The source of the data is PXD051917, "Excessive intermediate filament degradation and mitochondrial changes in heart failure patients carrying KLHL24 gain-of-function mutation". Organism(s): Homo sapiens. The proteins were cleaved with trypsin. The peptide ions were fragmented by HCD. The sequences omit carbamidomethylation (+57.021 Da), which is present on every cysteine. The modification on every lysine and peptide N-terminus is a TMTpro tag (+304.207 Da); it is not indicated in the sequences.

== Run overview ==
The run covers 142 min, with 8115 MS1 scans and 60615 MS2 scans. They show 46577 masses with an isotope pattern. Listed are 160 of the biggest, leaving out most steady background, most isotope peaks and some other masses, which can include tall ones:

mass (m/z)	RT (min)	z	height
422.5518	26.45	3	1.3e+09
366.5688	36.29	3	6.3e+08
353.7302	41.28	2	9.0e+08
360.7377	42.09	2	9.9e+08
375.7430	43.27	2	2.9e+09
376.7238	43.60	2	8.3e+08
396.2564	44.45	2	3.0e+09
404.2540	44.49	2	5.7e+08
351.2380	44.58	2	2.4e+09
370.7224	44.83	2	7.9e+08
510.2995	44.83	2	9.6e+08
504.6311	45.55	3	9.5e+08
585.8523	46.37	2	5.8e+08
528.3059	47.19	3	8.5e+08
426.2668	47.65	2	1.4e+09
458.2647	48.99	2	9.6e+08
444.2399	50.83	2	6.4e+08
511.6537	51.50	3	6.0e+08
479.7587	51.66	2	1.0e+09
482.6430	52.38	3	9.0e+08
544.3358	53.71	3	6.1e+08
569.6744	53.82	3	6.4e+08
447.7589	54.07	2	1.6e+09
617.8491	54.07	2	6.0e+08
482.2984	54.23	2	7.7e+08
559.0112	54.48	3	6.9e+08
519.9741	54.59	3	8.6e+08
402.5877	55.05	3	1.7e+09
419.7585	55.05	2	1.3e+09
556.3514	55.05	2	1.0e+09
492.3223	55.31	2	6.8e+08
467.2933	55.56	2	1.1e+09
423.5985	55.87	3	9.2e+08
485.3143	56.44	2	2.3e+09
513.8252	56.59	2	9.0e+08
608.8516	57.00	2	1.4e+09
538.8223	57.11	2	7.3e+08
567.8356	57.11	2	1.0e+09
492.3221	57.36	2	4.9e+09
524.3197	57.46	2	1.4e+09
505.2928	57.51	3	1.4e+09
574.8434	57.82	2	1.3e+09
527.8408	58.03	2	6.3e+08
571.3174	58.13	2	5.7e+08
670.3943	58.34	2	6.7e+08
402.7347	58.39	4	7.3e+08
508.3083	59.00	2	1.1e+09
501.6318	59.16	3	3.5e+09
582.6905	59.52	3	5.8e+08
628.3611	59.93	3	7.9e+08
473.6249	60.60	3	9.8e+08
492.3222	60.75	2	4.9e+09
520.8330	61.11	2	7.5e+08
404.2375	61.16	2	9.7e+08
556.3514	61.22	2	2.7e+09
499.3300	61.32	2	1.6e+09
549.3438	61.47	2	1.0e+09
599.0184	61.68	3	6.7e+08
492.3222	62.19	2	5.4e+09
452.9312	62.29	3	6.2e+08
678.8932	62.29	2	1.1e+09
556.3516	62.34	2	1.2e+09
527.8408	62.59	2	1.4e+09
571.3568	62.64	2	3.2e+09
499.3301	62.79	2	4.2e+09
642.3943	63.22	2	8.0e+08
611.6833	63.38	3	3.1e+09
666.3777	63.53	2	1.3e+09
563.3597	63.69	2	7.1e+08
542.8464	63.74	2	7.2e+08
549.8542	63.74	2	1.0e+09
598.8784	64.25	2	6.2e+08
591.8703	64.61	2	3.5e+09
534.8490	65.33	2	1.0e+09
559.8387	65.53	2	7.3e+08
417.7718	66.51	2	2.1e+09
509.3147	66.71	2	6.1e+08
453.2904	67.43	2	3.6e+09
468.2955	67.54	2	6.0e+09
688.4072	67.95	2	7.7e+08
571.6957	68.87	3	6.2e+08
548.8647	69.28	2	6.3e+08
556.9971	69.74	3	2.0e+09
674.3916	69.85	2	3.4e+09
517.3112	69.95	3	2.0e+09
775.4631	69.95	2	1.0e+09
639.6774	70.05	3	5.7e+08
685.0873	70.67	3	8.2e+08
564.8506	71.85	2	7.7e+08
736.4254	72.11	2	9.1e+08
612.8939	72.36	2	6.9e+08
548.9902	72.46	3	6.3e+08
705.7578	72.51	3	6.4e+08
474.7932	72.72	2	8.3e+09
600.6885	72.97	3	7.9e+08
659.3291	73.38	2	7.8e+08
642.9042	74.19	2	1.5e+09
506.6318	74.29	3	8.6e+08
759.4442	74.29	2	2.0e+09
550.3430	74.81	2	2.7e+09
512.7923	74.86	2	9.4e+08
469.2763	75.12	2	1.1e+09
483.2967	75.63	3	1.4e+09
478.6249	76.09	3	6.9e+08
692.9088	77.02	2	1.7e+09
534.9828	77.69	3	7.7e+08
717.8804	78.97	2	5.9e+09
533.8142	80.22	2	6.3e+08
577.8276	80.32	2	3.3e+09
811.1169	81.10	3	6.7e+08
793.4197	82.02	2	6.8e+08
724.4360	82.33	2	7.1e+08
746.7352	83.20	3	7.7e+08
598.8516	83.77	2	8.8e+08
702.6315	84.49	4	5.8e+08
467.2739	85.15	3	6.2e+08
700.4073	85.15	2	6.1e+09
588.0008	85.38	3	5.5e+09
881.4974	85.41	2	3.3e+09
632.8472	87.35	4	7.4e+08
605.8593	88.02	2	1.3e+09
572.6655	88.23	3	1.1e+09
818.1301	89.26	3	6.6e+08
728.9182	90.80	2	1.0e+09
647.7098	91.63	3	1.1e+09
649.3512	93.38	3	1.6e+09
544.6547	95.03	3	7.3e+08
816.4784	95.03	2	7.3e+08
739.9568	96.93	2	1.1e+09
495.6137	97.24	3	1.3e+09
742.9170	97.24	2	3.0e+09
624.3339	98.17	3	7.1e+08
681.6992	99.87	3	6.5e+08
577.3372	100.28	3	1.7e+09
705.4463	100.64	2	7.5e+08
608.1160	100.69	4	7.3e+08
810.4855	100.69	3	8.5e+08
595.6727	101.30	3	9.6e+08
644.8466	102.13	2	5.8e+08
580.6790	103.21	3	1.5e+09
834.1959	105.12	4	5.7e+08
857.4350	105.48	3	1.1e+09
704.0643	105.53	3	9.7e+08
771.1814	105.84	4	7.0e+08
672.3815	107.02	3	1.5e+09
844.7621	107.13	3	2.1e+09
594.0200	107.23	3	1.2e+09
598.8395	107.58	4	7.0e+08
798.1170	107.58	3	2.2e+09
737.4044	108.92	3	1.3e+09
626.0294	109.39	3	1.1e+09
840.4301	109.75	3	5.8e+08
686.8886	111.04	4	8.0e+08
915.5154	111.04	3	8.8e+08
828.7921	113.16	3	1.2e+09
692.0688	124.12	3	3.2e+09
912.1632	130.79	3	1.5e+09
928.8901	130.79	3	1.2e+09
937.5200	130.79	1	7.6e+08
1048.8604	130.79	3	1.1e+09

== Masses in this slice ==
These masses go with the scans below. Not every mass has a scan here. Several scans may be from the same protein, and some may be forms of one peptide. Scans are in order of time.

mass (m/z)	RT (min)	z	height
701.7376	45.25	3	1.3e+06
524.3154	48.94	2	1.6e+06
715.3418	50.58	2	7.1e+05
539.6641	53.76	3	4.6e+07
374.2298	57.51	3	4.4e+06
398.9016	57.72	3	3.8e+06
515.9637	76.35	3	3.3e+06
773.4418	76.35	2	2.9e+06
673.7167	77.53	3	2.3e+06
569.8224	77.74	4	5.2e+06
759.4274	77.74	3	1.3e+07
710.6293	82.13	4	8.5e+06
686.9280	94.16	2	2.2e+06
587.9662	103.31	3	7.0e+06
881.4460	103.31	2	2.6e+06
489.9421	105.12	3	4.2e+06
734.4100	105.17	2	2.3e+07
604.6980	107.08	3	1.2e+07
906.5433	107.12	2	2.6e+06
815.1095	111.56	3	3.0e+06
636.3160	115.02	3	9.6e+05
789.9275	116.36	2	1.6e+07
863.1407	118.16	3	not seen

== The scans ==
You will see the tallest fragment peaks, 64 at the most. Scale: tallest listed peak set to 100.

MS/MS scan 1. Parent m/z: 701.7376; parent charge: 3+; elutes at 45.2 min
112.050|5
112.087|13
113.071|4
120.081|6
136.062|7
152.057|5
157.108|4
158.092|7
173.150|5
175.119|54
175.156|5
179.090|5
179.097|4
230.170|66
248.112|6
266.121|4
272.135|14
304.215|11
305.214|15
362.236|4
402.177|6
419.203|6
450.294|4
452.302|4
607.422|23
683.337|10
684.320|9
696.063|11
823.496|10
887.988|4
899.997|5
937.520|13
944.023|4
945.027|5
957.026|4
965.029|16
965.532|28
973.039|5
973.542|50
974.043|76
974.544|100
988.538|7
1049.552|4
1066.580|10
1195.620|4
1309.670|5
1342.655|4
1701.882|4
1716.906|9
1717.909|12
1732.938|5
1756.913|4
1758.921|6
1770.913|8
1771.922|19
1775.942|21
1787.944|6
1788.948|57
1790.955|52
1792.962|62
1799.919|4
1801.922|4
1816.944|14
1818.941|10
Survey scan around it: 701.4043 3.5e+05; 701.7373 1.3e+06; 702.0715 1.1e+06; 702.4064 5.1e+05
Proposed peptide: GKNENESEKR, confident
Protein: Eukaryotic translation initiation factor 1A, Y-chromosomal (EIF1AY, O14602) (or a close relative)
Fragment matches: 175.119: y1; 607.422: y2; 305.214: cleaved tag; 112.087: imm. R-NH3; 696.063: precursor-NH3+++; 304.215: y2++; 823.496: y4; 1066.580: y6; 158.092: y1-NH3; 1309.670: y8; 1049.552: y6-NH3; 1195.620: y7; 157.108: y1-H2O; 362.236: b1

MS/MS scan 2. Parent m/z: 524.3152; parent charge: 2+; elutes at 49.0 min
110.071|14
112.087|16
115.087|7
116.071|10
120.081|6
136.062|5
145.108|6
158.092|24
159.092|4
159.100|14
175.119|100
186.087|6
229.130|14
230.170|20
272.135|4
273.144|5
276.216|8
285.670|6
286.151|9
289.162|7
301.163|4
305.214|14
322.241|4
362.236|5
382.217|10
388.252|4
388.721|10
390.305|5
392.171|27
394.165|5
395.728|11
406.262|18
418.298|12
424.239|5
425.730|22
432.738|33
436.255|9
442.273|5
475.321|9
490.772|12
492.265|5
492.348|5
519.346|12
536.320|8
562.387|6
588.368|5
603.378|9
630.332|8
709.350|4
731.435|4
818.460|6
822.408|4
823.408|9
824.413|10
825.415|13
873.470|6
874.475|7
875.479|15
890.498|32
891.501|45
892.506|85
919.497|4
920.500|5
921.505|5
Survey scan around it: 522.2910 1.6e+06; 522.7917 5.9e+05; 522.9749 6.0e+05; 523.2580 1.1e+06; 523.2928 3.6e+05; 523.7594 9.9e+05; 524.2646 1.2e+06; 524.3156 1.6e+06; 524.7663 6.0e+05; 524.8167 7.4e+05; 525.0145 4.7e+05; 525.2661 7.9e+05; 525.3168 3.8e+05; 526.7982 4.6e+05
Proposed peptide: LGQQAAR, probable
Protein: Centrosomal protein of 131 kDa (CEP131, Q9UPN4)
Fragment matches: 175.119: y1; 158.092: y1-NH3; 112.087: imm. R-NH3; 229.130: y2-NH3; 305.214: cleaved tag; 418.298: b1; 475.321: b2; 603.378: b3; 630.332: y6; 390.305: a1; 731.435: b4

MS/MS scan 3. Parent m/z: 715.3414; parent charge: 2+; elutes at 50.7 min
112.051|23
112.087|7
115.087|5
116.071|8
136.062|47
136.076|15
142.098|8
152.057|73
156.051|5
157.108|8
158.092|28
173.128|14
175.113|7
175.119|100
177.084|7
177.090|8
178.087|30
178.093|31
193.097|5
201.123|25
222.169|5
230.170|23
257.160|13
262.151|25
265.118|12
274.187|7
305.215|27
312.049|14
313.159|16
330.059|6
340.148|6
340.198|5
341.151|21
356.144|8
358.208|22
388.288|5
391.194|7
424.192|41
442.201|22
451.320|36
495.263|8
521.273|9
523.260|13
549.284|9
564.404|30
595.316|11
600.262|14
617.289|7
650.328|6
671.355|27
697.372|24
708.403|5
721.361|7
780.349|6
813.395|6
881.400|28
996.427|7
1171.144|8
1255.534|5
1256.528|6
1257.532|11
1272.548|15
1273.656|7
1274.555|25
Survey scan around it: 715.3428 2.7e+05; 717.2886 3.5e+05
Proposed peptide: EDTYPEESR, confident
Protein: Zinc finger CCCH domain-containing protein 13 (ZC3H13, Q5T200)
Fragment matches: 175.119: y1; 881.400: y7; 158.092: y1-NH3; 305.215: cleaved tag; 262.151: y2; 136.076: imm. Y; 600.262: y5-NH3; 549.284: b2; 356.144: internal PEE; 157.108: y1-H2O; 391.194: y3; 617.289: y5; 996.427: y8; 112.087: imm. R-NH3; 813.395: b4; 780.349: y6; 650.328: b3

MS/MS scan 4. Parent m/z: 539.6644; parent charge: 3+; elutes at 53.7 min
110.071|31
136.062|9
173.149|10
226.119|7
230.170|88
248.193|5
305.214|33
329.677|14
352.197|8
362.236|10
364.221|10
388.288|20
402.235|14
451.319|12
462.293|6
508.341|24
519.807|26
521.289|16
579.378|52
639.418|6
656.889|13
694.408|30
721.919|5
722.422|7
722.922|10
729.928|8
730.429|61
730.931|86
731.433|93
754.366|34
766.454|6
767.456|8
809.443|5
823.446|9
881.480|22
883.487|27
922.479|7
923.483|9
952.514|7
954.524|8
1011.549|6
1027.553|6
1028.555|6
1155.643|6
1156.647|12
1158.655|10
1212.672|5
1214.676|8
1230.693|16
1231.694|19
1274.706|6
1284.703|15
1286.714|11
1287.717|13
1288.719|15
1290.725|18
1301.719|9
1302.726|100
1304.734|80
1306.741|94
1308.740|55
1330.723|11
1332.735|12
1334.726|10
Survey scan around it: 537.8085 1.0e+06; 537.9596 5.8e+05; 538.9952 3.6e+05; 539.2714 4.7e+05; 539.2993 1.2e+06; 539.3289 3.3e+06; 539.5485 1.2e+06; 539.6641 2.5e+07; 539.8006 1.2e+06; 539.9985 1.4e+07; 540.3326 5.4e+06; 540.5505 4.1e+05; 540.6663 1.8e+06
Proposed peptide: GKEDAGK, probable
Protein: Protein RER1 (RER1, O15258)
Fragment matches: 579.378: y3; 305.214: cleaved tag; 694.408: y4; 519.807: b4++; 508.341: y2; 451.319: y1; 362.236: b1; 823.446: y5; 462.293: b3++

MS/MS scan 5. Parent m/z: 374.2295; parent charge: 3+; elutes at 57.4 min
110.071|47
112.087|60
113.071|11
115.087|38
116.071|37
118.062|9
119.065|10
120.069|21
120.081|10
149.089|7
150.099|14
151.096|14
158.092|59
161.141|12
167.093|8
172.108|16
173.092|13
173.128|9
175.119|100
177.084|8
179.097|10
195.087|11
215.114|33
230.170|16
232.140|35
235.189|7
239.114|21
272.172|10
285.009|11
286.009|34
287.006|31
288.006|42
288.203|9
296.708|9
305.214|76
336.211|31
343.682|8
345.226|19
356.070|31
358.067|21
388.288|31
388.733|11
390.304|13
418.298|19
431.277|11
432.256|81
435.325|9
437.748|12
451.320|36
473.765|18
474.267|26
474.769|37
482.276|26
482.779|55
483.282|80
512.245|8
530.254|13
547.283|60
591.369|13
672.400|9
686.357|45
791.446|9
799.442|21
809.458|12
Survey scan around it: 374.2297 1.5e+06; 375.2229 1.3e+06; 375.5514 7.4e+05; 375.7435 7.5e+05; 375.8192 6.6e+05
Proposed peptide: LRDSLGR, confident
Protein: Complex I assembly factor ACAD9, mitochondrial (ACAD9, Q9H845)
Fragment matches: 175.119: y1; 432.256: y4; 305.214: cleaved tag; 547.283: y5; 112.087: imm. R-NH3; 158.092: y1-NH3; 686.357: y6-NH3; 232.140: y2; 215.114: y2-NH3; 336.211: b3-H2O++; 345.226: y3; 418.298: b1; 390.304: a1; 530.254: y5-NH3; 388.733: b4++; 672.400: b3-NH3; 343.682: y6-NH3++

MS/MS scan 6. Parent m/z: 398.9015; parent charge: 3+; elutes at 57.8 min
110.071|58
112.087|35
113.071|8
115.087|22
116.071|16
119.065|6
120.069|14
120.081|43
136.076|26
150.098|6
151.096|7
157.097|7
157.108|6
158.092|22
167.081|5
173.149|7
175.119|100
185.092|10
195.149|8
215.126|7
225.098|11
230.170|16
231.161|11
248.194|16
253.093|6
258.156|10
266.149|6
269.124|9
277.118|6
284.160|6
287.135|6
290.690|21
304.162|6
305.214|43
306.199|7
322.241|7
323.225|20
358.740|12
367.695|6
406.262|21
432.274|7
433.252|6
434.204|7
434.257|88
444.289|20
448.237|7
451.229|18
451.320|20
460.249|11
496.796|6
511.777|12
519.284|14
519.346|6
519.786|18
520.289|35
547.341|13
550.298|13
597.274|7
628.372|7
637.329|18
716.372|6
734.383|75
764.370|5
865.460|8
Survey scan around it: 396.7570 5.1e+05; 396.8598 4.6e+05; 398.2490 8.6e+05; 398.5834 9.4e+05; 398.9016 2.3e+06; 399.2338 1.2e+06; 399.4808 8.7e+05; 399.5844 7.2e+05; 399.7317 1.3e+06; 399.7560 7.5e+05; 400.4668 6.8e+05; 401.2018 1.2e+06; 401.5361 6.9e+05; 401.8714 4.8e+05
Proposed peptide: RPSVFER, confident
Protein: Zinc finger CCCH domain-containing protein 13 (ZC3H13, Q5T200)
Fragment matches: 175.119: y1; 734.383: y6; 120.081: imm. F; 305.214: cleaved tag; 112.087: imm. R-NH3; 158.092: y1-NH3; 451.229: y3; 637.329: y5; 550.298: y4; 231.161: b1++; 434.204: y3-NH3; 628.372: b3-NH3; 284.160: internal PSV; 266.149: internal PSV-H2O; 304.162: y2; 716.372: y6-H2O; 157.108: y1-H2O; 287.135: y2-NH3; 367.695: y6++

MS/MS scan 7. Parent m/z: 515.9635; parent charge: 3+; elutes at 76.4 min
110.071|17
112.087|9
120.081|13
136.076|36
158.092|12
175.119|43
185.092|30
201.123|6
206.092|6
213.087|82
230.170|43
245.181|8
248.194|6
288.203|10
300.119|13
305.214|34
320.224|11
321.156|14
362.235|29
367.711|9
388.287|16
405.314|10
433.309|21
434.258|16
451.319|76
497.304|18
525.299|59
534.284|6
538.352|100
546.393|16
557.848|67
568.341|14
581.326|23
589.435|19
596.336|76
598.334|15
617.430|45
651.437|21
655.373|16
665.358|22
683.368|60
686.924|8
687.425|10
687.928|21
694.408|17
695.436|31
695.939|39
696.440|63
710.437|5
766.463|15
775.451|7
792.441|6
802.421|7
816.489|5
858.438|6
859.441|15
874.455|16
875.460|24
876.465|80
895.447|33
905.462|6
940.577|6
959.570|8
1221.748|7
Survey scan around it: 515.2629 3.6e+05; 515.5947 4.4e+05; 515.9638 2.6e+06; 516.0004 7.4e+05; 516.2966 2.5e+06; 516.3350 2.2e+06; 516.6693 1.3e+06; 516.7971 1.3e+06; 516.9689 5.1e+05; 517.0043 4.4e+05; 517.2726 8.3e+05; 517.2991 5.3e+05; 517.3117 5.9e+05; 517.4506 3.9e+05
Proposed peptide: GYASPDLSK, confident
Protein: RAF proto-oncogene serine/threonine-protein kinase (RAF1, P04049)
Fragment matches: 538.352: y2; 451.319: y1; 596.336: b3; 683.368: b4; 525.299: b2; 136.076: imm. Y; 305.214: cleaved tag; 895.447: b6; 362.235: b1; 665.358: b4-H2O; 651.437: y3; 433.309: y1-H2O; 497.304: a2; 655.373: a4; 766.463: y4; 568.341: a3; 300.119: internal SPD

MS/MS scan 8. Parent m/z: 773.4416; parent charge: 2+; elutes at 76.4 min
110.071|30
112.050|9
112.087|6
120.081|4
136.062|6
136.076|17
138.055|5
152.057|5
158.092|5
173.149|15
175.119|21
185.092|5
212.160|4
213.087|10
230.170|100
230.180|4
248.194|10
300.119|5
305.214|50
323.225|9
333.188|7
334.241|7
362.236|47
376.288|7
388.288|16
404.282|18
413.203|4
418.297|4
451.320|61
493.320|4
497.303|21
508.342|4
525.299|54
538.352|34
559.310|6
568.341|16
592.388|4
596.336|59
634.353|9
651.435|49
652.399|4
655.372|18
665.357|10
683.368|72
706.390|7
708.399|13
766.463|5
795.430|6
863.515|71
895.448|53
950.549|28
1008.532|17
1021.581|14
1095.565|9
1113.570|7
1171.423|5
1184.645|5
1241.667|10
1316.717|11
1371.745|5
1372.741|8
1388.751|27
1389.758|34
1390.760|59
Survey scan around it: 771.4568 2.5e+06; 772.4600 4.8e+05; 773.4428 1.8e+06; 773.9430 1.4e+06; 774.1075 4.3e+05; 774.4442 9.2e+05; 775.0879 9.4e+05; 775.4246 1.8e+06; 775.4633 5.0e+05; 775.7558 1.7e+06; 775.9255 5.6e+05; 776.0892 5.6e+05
The same neutral mass as scan 7, at another charge and at about the same time. Shared peaks include that scan's b2, b3, b4, b6, y1, y2, y3 and y4.
Proposed peptide: GYASPDLSK, confident
Protein: RAF proto-oncogene serine/threonine-protein kinase (RAF1, P04049)
Fragment matches: 683.368: b4; 863.515: y5; 451.320: y1; 596.336: b3; 525.299: b2; 895.448: b6; 305.214: cleaved tag; 651.435: y3; 362.236: b1; 538.352: y2; 950.549: y6; 497.303: a2; 655.372: a4; 136.076: imm. Y; 1008.532: b7; 568.341: a3; 1021.581: y7; 213.087: internal PD; 665.357: b4-H2O; 1095.565: b8; 334.241: a1; 1184.645: y8; 300.119: internal SPD; 766.463: y4; 185.092: internal SP; 413.203: internal SPDL

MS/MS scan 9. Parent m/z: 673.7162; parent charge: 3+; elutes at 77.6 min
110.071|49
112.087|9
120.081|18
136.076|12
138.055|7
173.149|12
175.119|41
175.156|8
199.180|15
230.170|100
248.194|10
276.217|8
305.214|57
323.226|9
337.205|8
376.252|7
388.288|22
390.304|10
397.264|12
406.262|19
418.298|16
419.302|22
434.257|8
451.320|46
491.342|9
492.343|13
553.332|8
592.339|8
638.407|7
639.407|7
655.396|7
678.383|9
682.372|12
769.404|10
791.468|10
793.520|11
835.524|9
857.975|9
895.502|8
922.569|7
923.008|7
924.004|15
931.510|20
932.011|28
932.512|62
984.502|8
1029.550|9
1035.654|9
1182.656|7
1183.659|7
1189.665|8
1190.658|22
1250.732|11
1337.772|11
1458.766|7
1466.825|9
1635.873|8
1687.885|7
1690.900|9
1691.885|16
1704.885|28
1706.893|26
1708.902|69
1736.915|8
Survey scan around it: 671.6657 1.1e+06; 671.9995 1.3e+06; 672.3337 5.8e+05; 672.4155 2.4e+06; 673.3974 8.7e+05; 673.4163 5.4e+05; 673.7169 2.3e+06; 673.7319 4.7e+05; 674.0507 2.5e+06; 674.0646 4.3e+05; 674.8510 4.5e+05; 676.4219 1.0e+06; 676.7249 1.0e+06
Proposed peptide: TFESSQIESVKR, confident
Protein: Zinc finger CCCH domain-containing protein 13 (ZC3H13, Q5T200)
Fragment matches: 305.214: cleaved tag; 175.119: y1; 406.262: b1; 120.081: imm. F; 682.372: b3; 397.264: y4++; 1337.772: y9; 1250.732: y8; 793.520: y4; 769.404: b4; 112.087: imm. R-NH3; 1035.654: y6; 1466.825: y10; 984.502: b6; 553.332: b2; 923.008: b11++; 922.569: y5

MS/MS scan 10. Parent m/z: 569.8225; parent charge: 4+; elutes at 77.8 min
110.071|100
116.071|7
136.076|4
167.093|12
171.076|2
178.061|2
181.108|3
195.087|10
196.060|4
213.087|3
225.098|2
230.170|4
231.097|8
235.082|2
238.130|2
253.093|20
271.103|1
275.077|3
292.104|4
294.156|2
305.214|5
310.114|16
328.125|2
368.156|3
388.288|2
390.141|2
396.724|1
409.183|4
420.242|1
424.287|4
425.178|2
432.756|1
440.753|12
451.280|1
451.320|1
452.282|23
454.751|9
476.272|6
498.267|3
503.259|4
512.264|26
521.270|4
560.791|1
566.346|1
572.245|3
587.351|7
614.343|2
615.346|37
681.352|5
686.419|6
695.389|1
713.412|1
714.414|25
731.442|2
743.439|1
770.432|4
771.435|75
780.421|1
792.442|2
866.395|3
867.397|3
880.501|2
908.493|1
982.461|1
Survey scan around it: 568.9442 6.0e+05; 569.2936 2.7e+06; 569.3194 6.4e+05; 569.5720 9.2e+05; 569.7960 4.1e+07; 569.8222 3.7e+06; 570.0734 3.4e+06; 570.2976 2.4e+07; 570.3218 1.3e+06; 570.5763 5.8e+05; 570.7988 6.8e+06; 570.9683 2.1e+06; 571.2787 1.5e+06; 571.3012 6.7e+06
Proposed peptide: DFGGVTNGKPEDK, probable
Protein: Complex I assembly factor ACAD9, mitochondrial (ACAD9, Q9H845)
Fragment matches: 305.214: cleaved tag; 681.352: b4; 792.442: y4; 780.421: b5; 420.242: b1; 451.320: y1; 695.389: y3; 396.724: y4++; 566.346: y2

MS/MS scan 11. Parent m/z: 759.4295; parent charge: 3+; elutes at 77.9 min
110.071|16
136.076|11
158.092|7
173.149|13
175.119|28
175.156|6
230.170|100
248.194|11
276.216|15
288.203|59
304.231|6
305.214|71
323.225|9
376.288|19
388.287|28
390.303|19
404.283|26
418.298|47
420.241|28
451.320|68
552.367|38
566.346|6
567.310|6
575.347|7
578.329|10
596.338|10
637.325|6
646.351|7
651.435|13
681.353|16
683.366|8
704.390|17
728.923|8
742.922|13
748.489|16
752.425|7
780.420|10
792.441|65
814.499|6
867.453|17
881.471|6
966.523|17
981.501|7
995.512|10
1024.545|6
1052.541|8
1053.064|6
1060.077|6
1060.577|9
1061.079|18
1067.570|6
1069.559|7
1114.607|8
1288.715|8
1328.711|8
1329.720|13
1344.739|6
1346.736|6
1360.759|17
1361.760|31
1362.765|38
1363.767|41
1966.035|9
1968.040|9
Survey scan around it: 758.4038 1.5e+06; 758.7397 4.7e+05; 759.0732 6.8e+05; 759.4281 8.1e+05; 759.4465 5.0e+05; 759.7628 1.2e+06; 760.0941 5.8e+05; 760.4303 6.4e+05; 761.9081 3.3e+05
Same neutral mass as scan 10, at another charge and at about the same time. Recurring here: that scan's b1, b4, b5, y1, y2 and y4.
Proposed peptide: DFGGVTNGKPEDK, confident
Protein: Complex I assembly factor ACAD9, mitochondrial (ACAD9, Q9H845)
Fragment matches: 305.214: cleaved tag; 451.320: y1; 792.441: y4; 420.241: b1; 681.353: b4; 742.922: b9++; 995.512: b7; 780.420: b5; 596.338: a3; 1052.541: b8; 752.425: a5; 881.471: b6; 566.346: y2; 567.310: b2; 1024.545: a8

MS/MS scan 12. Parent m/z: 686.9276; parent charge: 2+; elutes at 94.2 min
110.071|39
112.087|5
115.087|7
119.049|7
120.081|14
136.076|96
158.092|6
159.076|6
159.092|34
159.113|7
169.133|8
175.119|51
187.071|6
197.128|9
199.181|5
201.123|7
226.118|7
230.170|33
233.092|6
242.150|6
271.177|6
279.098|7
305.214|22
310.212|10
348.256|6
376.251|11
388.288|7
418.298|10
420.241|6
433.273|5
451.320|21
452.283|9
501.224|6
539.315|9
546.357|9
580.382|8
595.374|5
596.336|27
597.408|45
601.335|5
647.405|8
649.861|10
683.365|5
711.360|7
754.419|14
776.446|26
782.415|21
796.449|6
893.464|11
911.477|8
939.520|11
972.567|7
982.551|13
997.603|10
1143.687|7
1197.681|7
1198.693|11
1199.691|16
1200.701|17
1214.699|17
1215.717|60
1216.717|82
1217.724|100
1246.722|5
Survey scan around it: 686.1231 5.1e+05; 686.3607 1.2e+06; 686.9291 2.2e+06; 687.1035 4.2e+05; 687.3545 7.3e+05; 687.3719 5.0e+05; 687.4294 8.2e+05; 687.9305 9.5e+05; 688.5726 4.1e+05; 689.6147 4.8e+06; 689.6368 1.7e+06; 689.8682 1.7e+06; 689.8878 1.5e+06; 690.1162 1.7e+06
Proposed peptide: AGLTEPVLIR, confident
Protein: ATP-dependent RNA helicase DDX54 (DDX54, Q8TDD1)
Fragment matches: 175.119: y1; 597.408: y5; 776.446: b5; 305.214: cleaved tag; 376.251: b1; 997.603: y9; 546.357: b3; 580.382: y5-NH3; 647.405: b4; 972.567: b7; 158.092: y1-NH3; 348.256: a1; 271.177: y2-NH3; 433.273: b2; 112.087: imm. R-NH3

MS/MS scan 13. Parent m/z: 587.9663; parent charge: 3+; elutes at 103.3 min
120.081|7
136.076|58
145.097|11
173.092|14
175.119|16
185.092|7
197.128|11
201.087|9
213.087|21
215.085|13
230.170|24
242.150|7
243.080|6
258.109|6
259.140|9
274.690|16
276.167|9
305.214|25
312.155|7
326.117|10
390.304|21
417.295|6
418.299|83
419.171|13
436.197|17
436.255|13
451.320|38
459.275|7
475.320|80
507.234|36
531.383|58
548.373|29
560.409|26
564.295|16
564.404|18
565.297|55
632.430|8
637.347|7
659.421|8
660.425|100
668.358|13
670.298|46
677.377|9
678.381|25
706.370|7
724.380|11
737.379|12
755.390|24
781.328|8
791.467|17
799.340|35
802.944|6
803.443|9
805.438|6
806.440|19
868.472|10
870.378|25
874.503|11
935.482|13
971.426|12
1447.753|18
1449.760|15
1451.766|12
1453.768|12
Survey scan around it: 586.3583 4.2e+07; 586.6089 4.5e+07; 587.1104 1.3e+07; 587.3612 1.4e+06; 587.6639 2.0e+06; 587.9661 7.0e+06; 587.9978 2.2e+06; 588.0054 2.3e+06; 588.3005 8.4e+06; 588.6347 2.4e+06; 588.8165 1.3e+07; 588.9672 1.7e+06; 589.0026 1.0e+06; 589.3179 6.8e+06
Proposed peptide: LIEMTAEYACTR, confident
Protein: Complex I assembly factor ACAD9, mitochondrial (ACAD9, Q9H845)
Fragment matches: 660.425: b3; 418.299: b1; 531.383: b2; 136.076: imm. Y; 670.298: y5; 507.234: y4; 799.340: y6; 870.378: y7; 305.214: cleaved tag; 390.304: a1; 436.197: y3; 791.467: b4; 175.119: y1; 173.092: internal TA; 419.171: y3-NH3; 971.426: y8; 145.097: internal TA-CO; 874.503: b5-H2O; 259.140: y2-NH3; 276.167: y2; 201.087: internal AE; 781.328: y6-H2O; 632.430: a3

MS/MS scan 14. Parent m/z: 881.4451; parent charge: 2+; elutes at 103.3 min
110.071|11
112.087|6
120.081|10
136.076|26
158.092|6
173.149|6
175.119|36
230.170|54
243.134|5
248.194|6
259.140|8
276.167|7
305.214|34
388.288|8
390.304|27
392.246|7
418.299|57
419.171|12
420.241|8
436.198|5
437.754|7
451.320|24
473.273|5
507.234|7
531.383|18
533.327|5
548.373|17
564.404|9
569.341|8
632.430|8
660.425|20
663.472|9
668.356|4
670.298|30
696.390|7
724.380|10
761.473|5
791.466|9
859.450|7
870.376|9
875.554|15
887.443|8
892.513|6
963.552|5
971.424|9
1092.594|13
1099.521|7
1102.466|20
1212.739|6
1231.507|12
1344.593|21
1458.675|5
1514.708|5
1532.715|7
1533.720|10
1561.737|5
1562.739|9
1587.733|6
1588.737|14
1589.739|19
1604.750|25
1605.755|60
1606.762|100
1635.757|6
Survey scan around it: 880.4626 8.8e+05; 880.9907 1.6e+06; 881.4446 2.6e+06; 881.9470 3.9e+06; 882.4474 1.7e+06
Same neutral mass as scan 13, at another charge and at about the same time. Recurring here: scan 13's b4, y1, y2, y3, y4, y5, y7 and y8.
Proposed peptide: LIEMTAEYACTR, confident
Protein: Complex I assembly factor ACAD9, mitochondrial (ACAD9, Q9H845)
Fragment matches: 418.299: b1; 175.119: y1; 305.214: cleaved tag; 670.298: y5; 390.304: a1; 136.076: imm. Y; 1344.593: y11; 1102.466: y9; 660.425: b3; 531.383: b2; 1092.594: b7; 1231.507: y10; 419.171: y3-NH3; 971.424: y8; 870.376: y7; 791.466: b4; 259.140: y2-NH3; 632.430: a3; 507.234: y4; 276.167: y2; 892.513: b5; 112.087: imm. R-NH3; 158.092: y1-NH3; 436.198: y3; 963.552: b6

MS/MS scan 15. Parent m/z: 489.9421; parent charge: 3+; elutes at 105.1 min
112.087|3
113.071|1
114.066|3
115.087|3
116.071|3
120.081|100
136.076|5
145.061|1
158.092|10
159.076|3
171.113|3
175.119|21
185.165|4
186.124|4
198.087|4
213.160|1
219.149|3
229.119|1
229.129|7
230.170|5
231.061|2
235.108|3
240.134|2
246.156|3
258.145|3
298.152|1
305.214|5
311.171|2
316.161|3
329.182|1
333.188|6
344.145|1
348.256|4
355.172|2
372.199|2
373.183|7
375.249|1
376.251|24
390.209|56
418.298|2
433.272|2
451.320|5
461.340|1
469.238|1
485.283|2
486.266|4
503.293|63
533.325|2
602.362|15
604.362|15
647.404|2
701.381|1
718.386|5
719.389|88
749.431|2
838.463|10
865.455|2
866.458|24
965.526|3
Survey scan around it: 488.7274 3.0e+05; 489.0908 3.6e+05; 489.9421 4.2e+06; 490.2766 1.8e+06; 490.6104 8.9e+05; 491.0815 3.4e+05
Proposed peptide: ALDDFVLGSAR, confident
Protein: PRA1 family protein 2 (PRAF2, O60831)
Fragment matches: 120.081: imm. F; 719.389: b4; 503.293: y5; 390.209: y4; 376.251: b1; 866.458: b5; 175.119: y1; 602.362: y6; 604.362: b3; 838.463: a5; 158.092: y1-NH3; 229.129: y2-NH3; 373.183: y4-NH3; 333.188: y3; 305.214: cleaved tag; 185.165: internal VL-CO; 348.256: a1; 486.266: y5-NH3; 316.161: y3-NH3; 258.145: internal LGS; 246.156: y2; 159.076: internal SA; 112.087: imm. R-NH3; 965.526: b6; 171.113: internal LG; 372.199: y4-H2O; 231.061: internal DD; 485.283: y5-H2O; 749.431: y7; 240.134: internal LGS-H2O; 461.340: a2; 145.061: internal GS; 213.160: internal VL; 229.119: internal LD; 344.145: internal LDD; 329.182: internal LGSA; 701.381: b4-H2O

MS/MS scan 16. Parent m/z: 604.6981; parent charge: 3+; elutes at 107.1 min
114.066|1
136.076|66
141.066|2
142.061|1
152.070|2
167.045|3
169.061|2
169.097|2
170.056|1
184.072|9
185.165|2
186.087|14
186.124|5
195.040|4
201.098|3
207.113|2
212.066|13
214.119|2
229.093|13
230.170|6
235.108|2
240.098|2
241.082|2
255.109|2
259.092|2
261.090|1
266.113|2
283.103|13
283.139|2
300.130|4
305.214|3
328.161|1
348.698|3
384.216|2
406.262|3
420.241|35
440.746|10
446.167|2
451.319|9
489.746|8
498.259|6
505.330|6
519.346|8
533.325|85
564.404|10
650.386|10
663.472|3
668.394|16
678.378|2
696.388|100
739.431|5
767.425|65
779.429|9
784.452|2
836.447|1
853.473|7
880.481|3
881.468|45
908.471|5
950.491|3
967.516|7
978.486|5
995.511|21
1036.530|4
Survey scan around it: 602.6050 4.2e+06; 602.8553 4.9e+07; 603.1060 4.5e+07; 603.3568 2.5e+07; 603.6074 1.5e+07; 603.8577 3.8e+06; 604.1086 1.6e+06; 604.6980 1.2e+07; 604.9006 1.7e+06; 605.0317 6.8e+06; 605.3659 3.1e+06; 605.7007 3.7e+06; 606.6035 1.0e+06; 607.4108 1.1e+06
Proposed peptide: TIMEEQLVLK, probable
Protein: Complex I assembly factor ACAD9, mitochondrial (ACAD9, Q9H845)
Fragment matches: 564.404: y2; 650.386: b3; 779.429: b4; 451.319: y1; 519.346: b2; 908.471: b5; 1036.530: b6; 663.472: y3; 406.262: b1; 305.214: cleaved tag; 880.481: a5

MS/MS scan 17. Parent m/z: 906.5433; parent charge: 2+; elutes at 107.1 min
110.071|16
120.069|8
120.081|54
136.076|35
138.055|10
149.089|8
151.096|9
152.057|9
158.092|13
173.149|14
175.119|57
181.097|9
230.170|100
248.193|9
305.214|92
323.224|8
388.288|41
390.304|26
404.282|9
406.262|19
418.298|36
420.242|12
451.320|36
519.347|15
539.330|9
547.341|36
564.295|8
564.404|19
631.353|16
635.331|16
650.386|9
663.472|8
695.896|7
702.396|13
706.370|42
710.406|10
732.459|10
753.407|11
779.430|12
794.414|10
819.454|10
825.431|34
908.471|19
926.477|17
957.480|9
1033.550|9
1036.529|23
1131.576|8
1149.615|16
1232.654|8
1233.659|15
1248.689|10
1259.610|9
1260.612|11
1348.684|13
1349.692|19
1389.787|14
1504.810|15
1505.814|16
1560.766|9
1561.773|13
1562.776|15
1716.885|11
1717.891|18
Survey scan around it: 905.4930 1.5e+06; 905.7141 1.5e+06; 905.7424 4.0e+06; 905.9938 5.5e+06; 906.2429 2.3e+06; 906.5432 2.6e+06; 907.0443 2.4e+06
The same neutral mass as scan 16, in a different charge state and at about the same time. Shared peaks include that scan's b2, b3, b4, b5, b6, y1, y2 and y3.
Proposed peptide: TIMEEQLVLK, confident
Protein: Complex I assembly factor ACAD9, mitochondrial (ACAD9, Q9H845)
Fragment matches: 305.214: cleaved tag; 451.320: y1; 1036.529: b6; 908.471: b5; 564.404: y2; 406.262: b1; 1149.615: b7; 519.347: b2; 1389.787: y9-NH3; 779.430: b4; 1248.689: b8; 650.386: b3; 663.472: y3

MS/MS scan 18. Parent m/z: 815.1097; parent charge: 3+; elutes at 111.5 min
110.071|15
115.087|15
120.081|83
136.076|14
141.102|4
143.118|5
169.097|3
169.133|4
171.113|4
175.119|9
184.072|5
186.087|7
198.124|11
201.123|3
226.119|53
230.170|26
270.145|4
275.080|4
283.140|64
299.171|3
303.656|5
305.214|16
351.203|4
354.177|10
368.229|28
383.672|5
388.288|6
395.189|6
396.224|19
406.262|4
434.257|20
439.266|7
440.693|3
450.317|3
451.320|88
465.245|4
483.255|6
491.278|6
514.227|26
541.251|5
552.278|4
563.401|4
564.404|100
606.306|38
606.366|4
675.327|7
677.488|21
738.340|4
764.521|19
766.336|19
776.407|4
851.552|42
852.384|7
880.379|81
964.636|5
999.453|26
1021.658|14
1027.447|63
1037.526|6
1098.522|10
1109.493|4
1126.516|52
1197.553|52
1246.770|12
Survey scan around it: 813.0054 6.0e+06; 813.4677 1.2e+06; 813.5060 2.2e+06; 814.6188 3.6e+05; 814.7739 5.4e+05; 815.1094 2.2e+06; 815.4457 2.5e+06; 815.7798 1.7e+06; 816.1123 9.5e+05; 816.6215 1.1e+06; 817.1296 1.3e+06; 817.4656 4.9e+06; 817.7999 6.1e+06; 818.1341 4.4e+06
Proposed peptide: EGDCNFVAPQGISSIIK, confident
Protein: Renalase (RNLS, Q5VYX0)
Fragment matches: 564.404: y2; 451.320: y1; 120.081: imm. F; 880.379: b5; 283.140: internal PQG; 1027.447: b6; 226.119: internal PQ; 1197.553: b8; 1126.516: b7; 851.552: y5; 606.306: b3; 999.453: a6; 677.488: y3; 434.257: b1; 764.521: y4; 766.336: b4; 396.224: internal VAPQ; 305.214: cleaved tag; 1021.658: y7; 1246.770: y9; 198.124: internal PQ-CO; 1098.522: a7; 354.177: internal APQG; 186.087: internal QG; 852.384: a5; 491.278: b2; 483.255: internal PQGIS; 143.118: internal VA-CO; 964.636: y6; 275.080: internal CN; 171.113: internal VA; 738.340: a4; 406.262: a1; 1109.493: b7-NH3; 141.102: internal AP-CO; 201.123: internal IS; 169.097: internal AP; 299.171: internal QGI

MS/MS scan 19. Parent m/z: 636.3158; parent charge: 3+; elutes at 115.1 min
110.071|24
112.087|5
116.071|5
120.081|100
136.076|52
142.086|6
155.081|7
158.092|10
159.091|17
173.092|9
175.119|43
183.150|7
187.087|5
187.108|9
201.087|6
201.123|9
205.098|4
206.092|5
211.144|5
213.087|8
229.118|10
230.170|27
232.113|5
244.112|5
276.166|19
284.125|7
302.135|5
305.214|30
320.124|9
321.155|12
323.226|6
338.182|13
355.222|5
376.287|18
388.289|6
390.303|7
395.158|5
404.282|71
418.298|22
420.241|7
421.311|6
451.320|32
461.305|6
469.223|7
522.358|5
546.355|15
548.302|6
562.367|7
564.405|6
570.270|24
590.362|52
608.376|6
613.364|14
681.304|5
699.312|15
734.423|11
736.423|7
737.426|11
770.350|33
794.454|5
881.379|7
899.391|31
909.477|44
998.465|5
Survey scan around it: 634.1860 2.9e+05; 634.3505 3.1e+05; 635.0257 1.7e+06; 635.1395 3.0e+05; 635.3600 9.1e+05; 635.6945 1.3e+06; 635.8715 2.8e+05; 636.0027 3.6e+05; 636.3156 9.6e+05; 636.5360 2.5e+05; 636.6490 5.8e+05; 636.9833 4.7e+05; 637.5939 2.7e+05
Proposed peptide: VWFGDVEAETMYR, confident
Protein: Recombining binding protein suppressor of hairless (RBPJ, Q06330) (or a close relative)
Fragment matches: 120.081: imm. F; 404.282: b1; 136.076: imm. Y; 590.362: b2; 909.477: b5; 175.119: y1; 770.350: y6; 899.391: y7; 305.214: cleaved tag; 570.270: y4; 376.287: a1; 159.091: imm. W; 699.312: y5; 338.182: y2; 321.155: y2-NH3; 737.426: b3; 158.092: y1-NH3; 229.118: internal VE; 201.123: internal VE-CO; 320.124: internal FGD; 173.092: internal EA-CO; 881.379: y7-H2O; 469.223: y3; 562.367: a2; 284.125: internal AET-H2O; 201.087: internal EA; 998.465: y8; 794.454: b4; 112.087: imm. R-NH3; 302.135: internal AET; 681.304: y5-H2O; 205.098: internal FG

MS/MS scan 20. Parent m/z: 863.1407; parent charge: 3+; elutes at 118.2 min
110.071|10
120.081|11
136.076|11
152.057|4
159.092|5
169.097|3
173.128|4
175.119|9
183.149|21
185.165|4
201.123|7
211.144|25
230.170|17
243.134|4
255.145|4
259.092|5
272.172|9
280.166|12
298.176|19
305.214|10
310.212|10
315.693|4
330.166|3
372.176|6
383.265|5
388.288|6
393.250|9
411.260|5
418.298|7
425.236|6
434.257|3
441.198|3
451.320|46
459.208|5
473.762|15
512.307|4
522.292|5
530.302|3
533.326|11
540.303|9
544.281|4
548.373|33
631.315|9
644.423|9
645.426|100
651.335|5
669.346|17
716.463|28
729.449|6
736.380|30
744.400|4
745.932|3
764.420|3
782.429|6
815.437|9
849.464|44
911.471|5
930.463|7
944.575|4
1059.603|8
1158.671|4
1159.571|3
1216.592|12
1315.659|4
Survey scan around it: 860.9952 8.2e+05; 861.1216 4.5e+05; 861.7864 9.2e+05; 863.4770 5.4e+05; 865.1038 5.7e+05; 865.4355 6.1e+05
Proposed peptide: NTSEIPLVLVGTQDAISSANPR at M+1, confident
Protein: Arf-GAP with GTPase, ANK repeat and PH domain-containing protein 1 (AGAP1, Q9UPQ3)
Fragment matches: 849.464: b5; 736.380: b4; 1216.592: y12; 305.214: cleaved tag; 310.212: internal PLV; 175.119: y1; 631.315: y6; 272.172: y2; 815.437: y8; 1059.603: b7; 930.463: y9; 744.400: y7; 255.145: y2-NH3; 1315.659: y13; 1158.671: b8; 544.281: y5; 1159.571: y11; 330.166: internal SEI

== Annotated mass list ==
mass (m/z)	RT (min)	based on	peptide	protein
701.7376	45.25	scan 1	GKNENESEKR	EIF1AY (or a close relative)
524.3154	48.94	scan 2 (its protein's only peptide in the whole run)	LGQQAAR	CEP131 (rests on one peptide)
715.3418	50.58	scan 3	EDTYPEESR	ZC3H13
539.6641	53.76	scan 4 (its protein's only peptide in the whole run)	GKEDAGK	RER1 (rests on one peptide)
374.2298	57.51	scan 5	LRDSLGR	ACAD9
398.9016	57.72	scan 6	RPSVFER	ZC3H13
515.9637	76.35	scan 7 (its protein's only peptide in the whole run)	GYASPDLSK	RAF1 (rests on one peptide)
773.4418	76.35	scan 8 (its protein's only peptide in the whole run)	GYASPDLSK	RAF1 (rests on one peptide)
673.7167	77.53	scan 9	TFESSQIESVKR	ZC3H13
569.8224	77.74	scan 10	DFGGVTNGKPEDK	ACAD9
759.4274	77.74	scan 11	DFGGVTNGKPEDK	ACAD9
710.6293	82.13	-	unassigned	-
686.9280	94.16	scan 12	AGLTEPVLIR	DDX54
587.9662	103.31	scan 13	LIEMTAEYACTR	ACAD9
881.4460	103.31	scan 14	LIEMTAEYACTR	ACAD9
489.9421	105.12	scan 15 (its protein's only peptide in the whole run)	ALDDFVLGSAR	PRAF2 (rests on one peptide)
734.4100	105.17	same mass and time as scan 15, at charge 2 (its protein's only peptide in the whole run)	ALDDFVLGSAR	PRAF2 (rests on one peptide)
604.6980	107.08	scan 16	TIMEEQLVLK	ACAD9
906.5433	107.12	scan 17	TIMEEQLVLK	ACAD9
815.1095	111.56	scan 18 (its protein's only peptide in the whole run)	EGDCNFVAPQGISSIIK	RNLS (rests on one peptide)
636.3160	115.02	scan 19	VWFGDVEAETMYR	RBPJ (or a close relative)
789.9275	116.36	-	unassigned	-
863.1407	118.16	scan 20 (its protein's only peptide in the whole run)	NTSEIPLVLVGTQDAISSANPR at M+1	AGAP1 (rests on one peptide)

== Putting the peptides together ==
- Scans 3, 6 and 9: 3 peptides of Zinc finger CCCH domain-containing protein 13 (ZC3H13, Q5T200). These scans cover residues 23-29, 519-527 and 1378-1389 of its 1668 residues.
- Scans 5, 10, 11, 13, 14, 16 and 17: 4 peptides of Complex I assembly factor ACAD9, mitochondrial (ACAD9, Q9H845). These scans cover residues 250-262, 318-329, 471-477 and 522-531 of its 621 residues.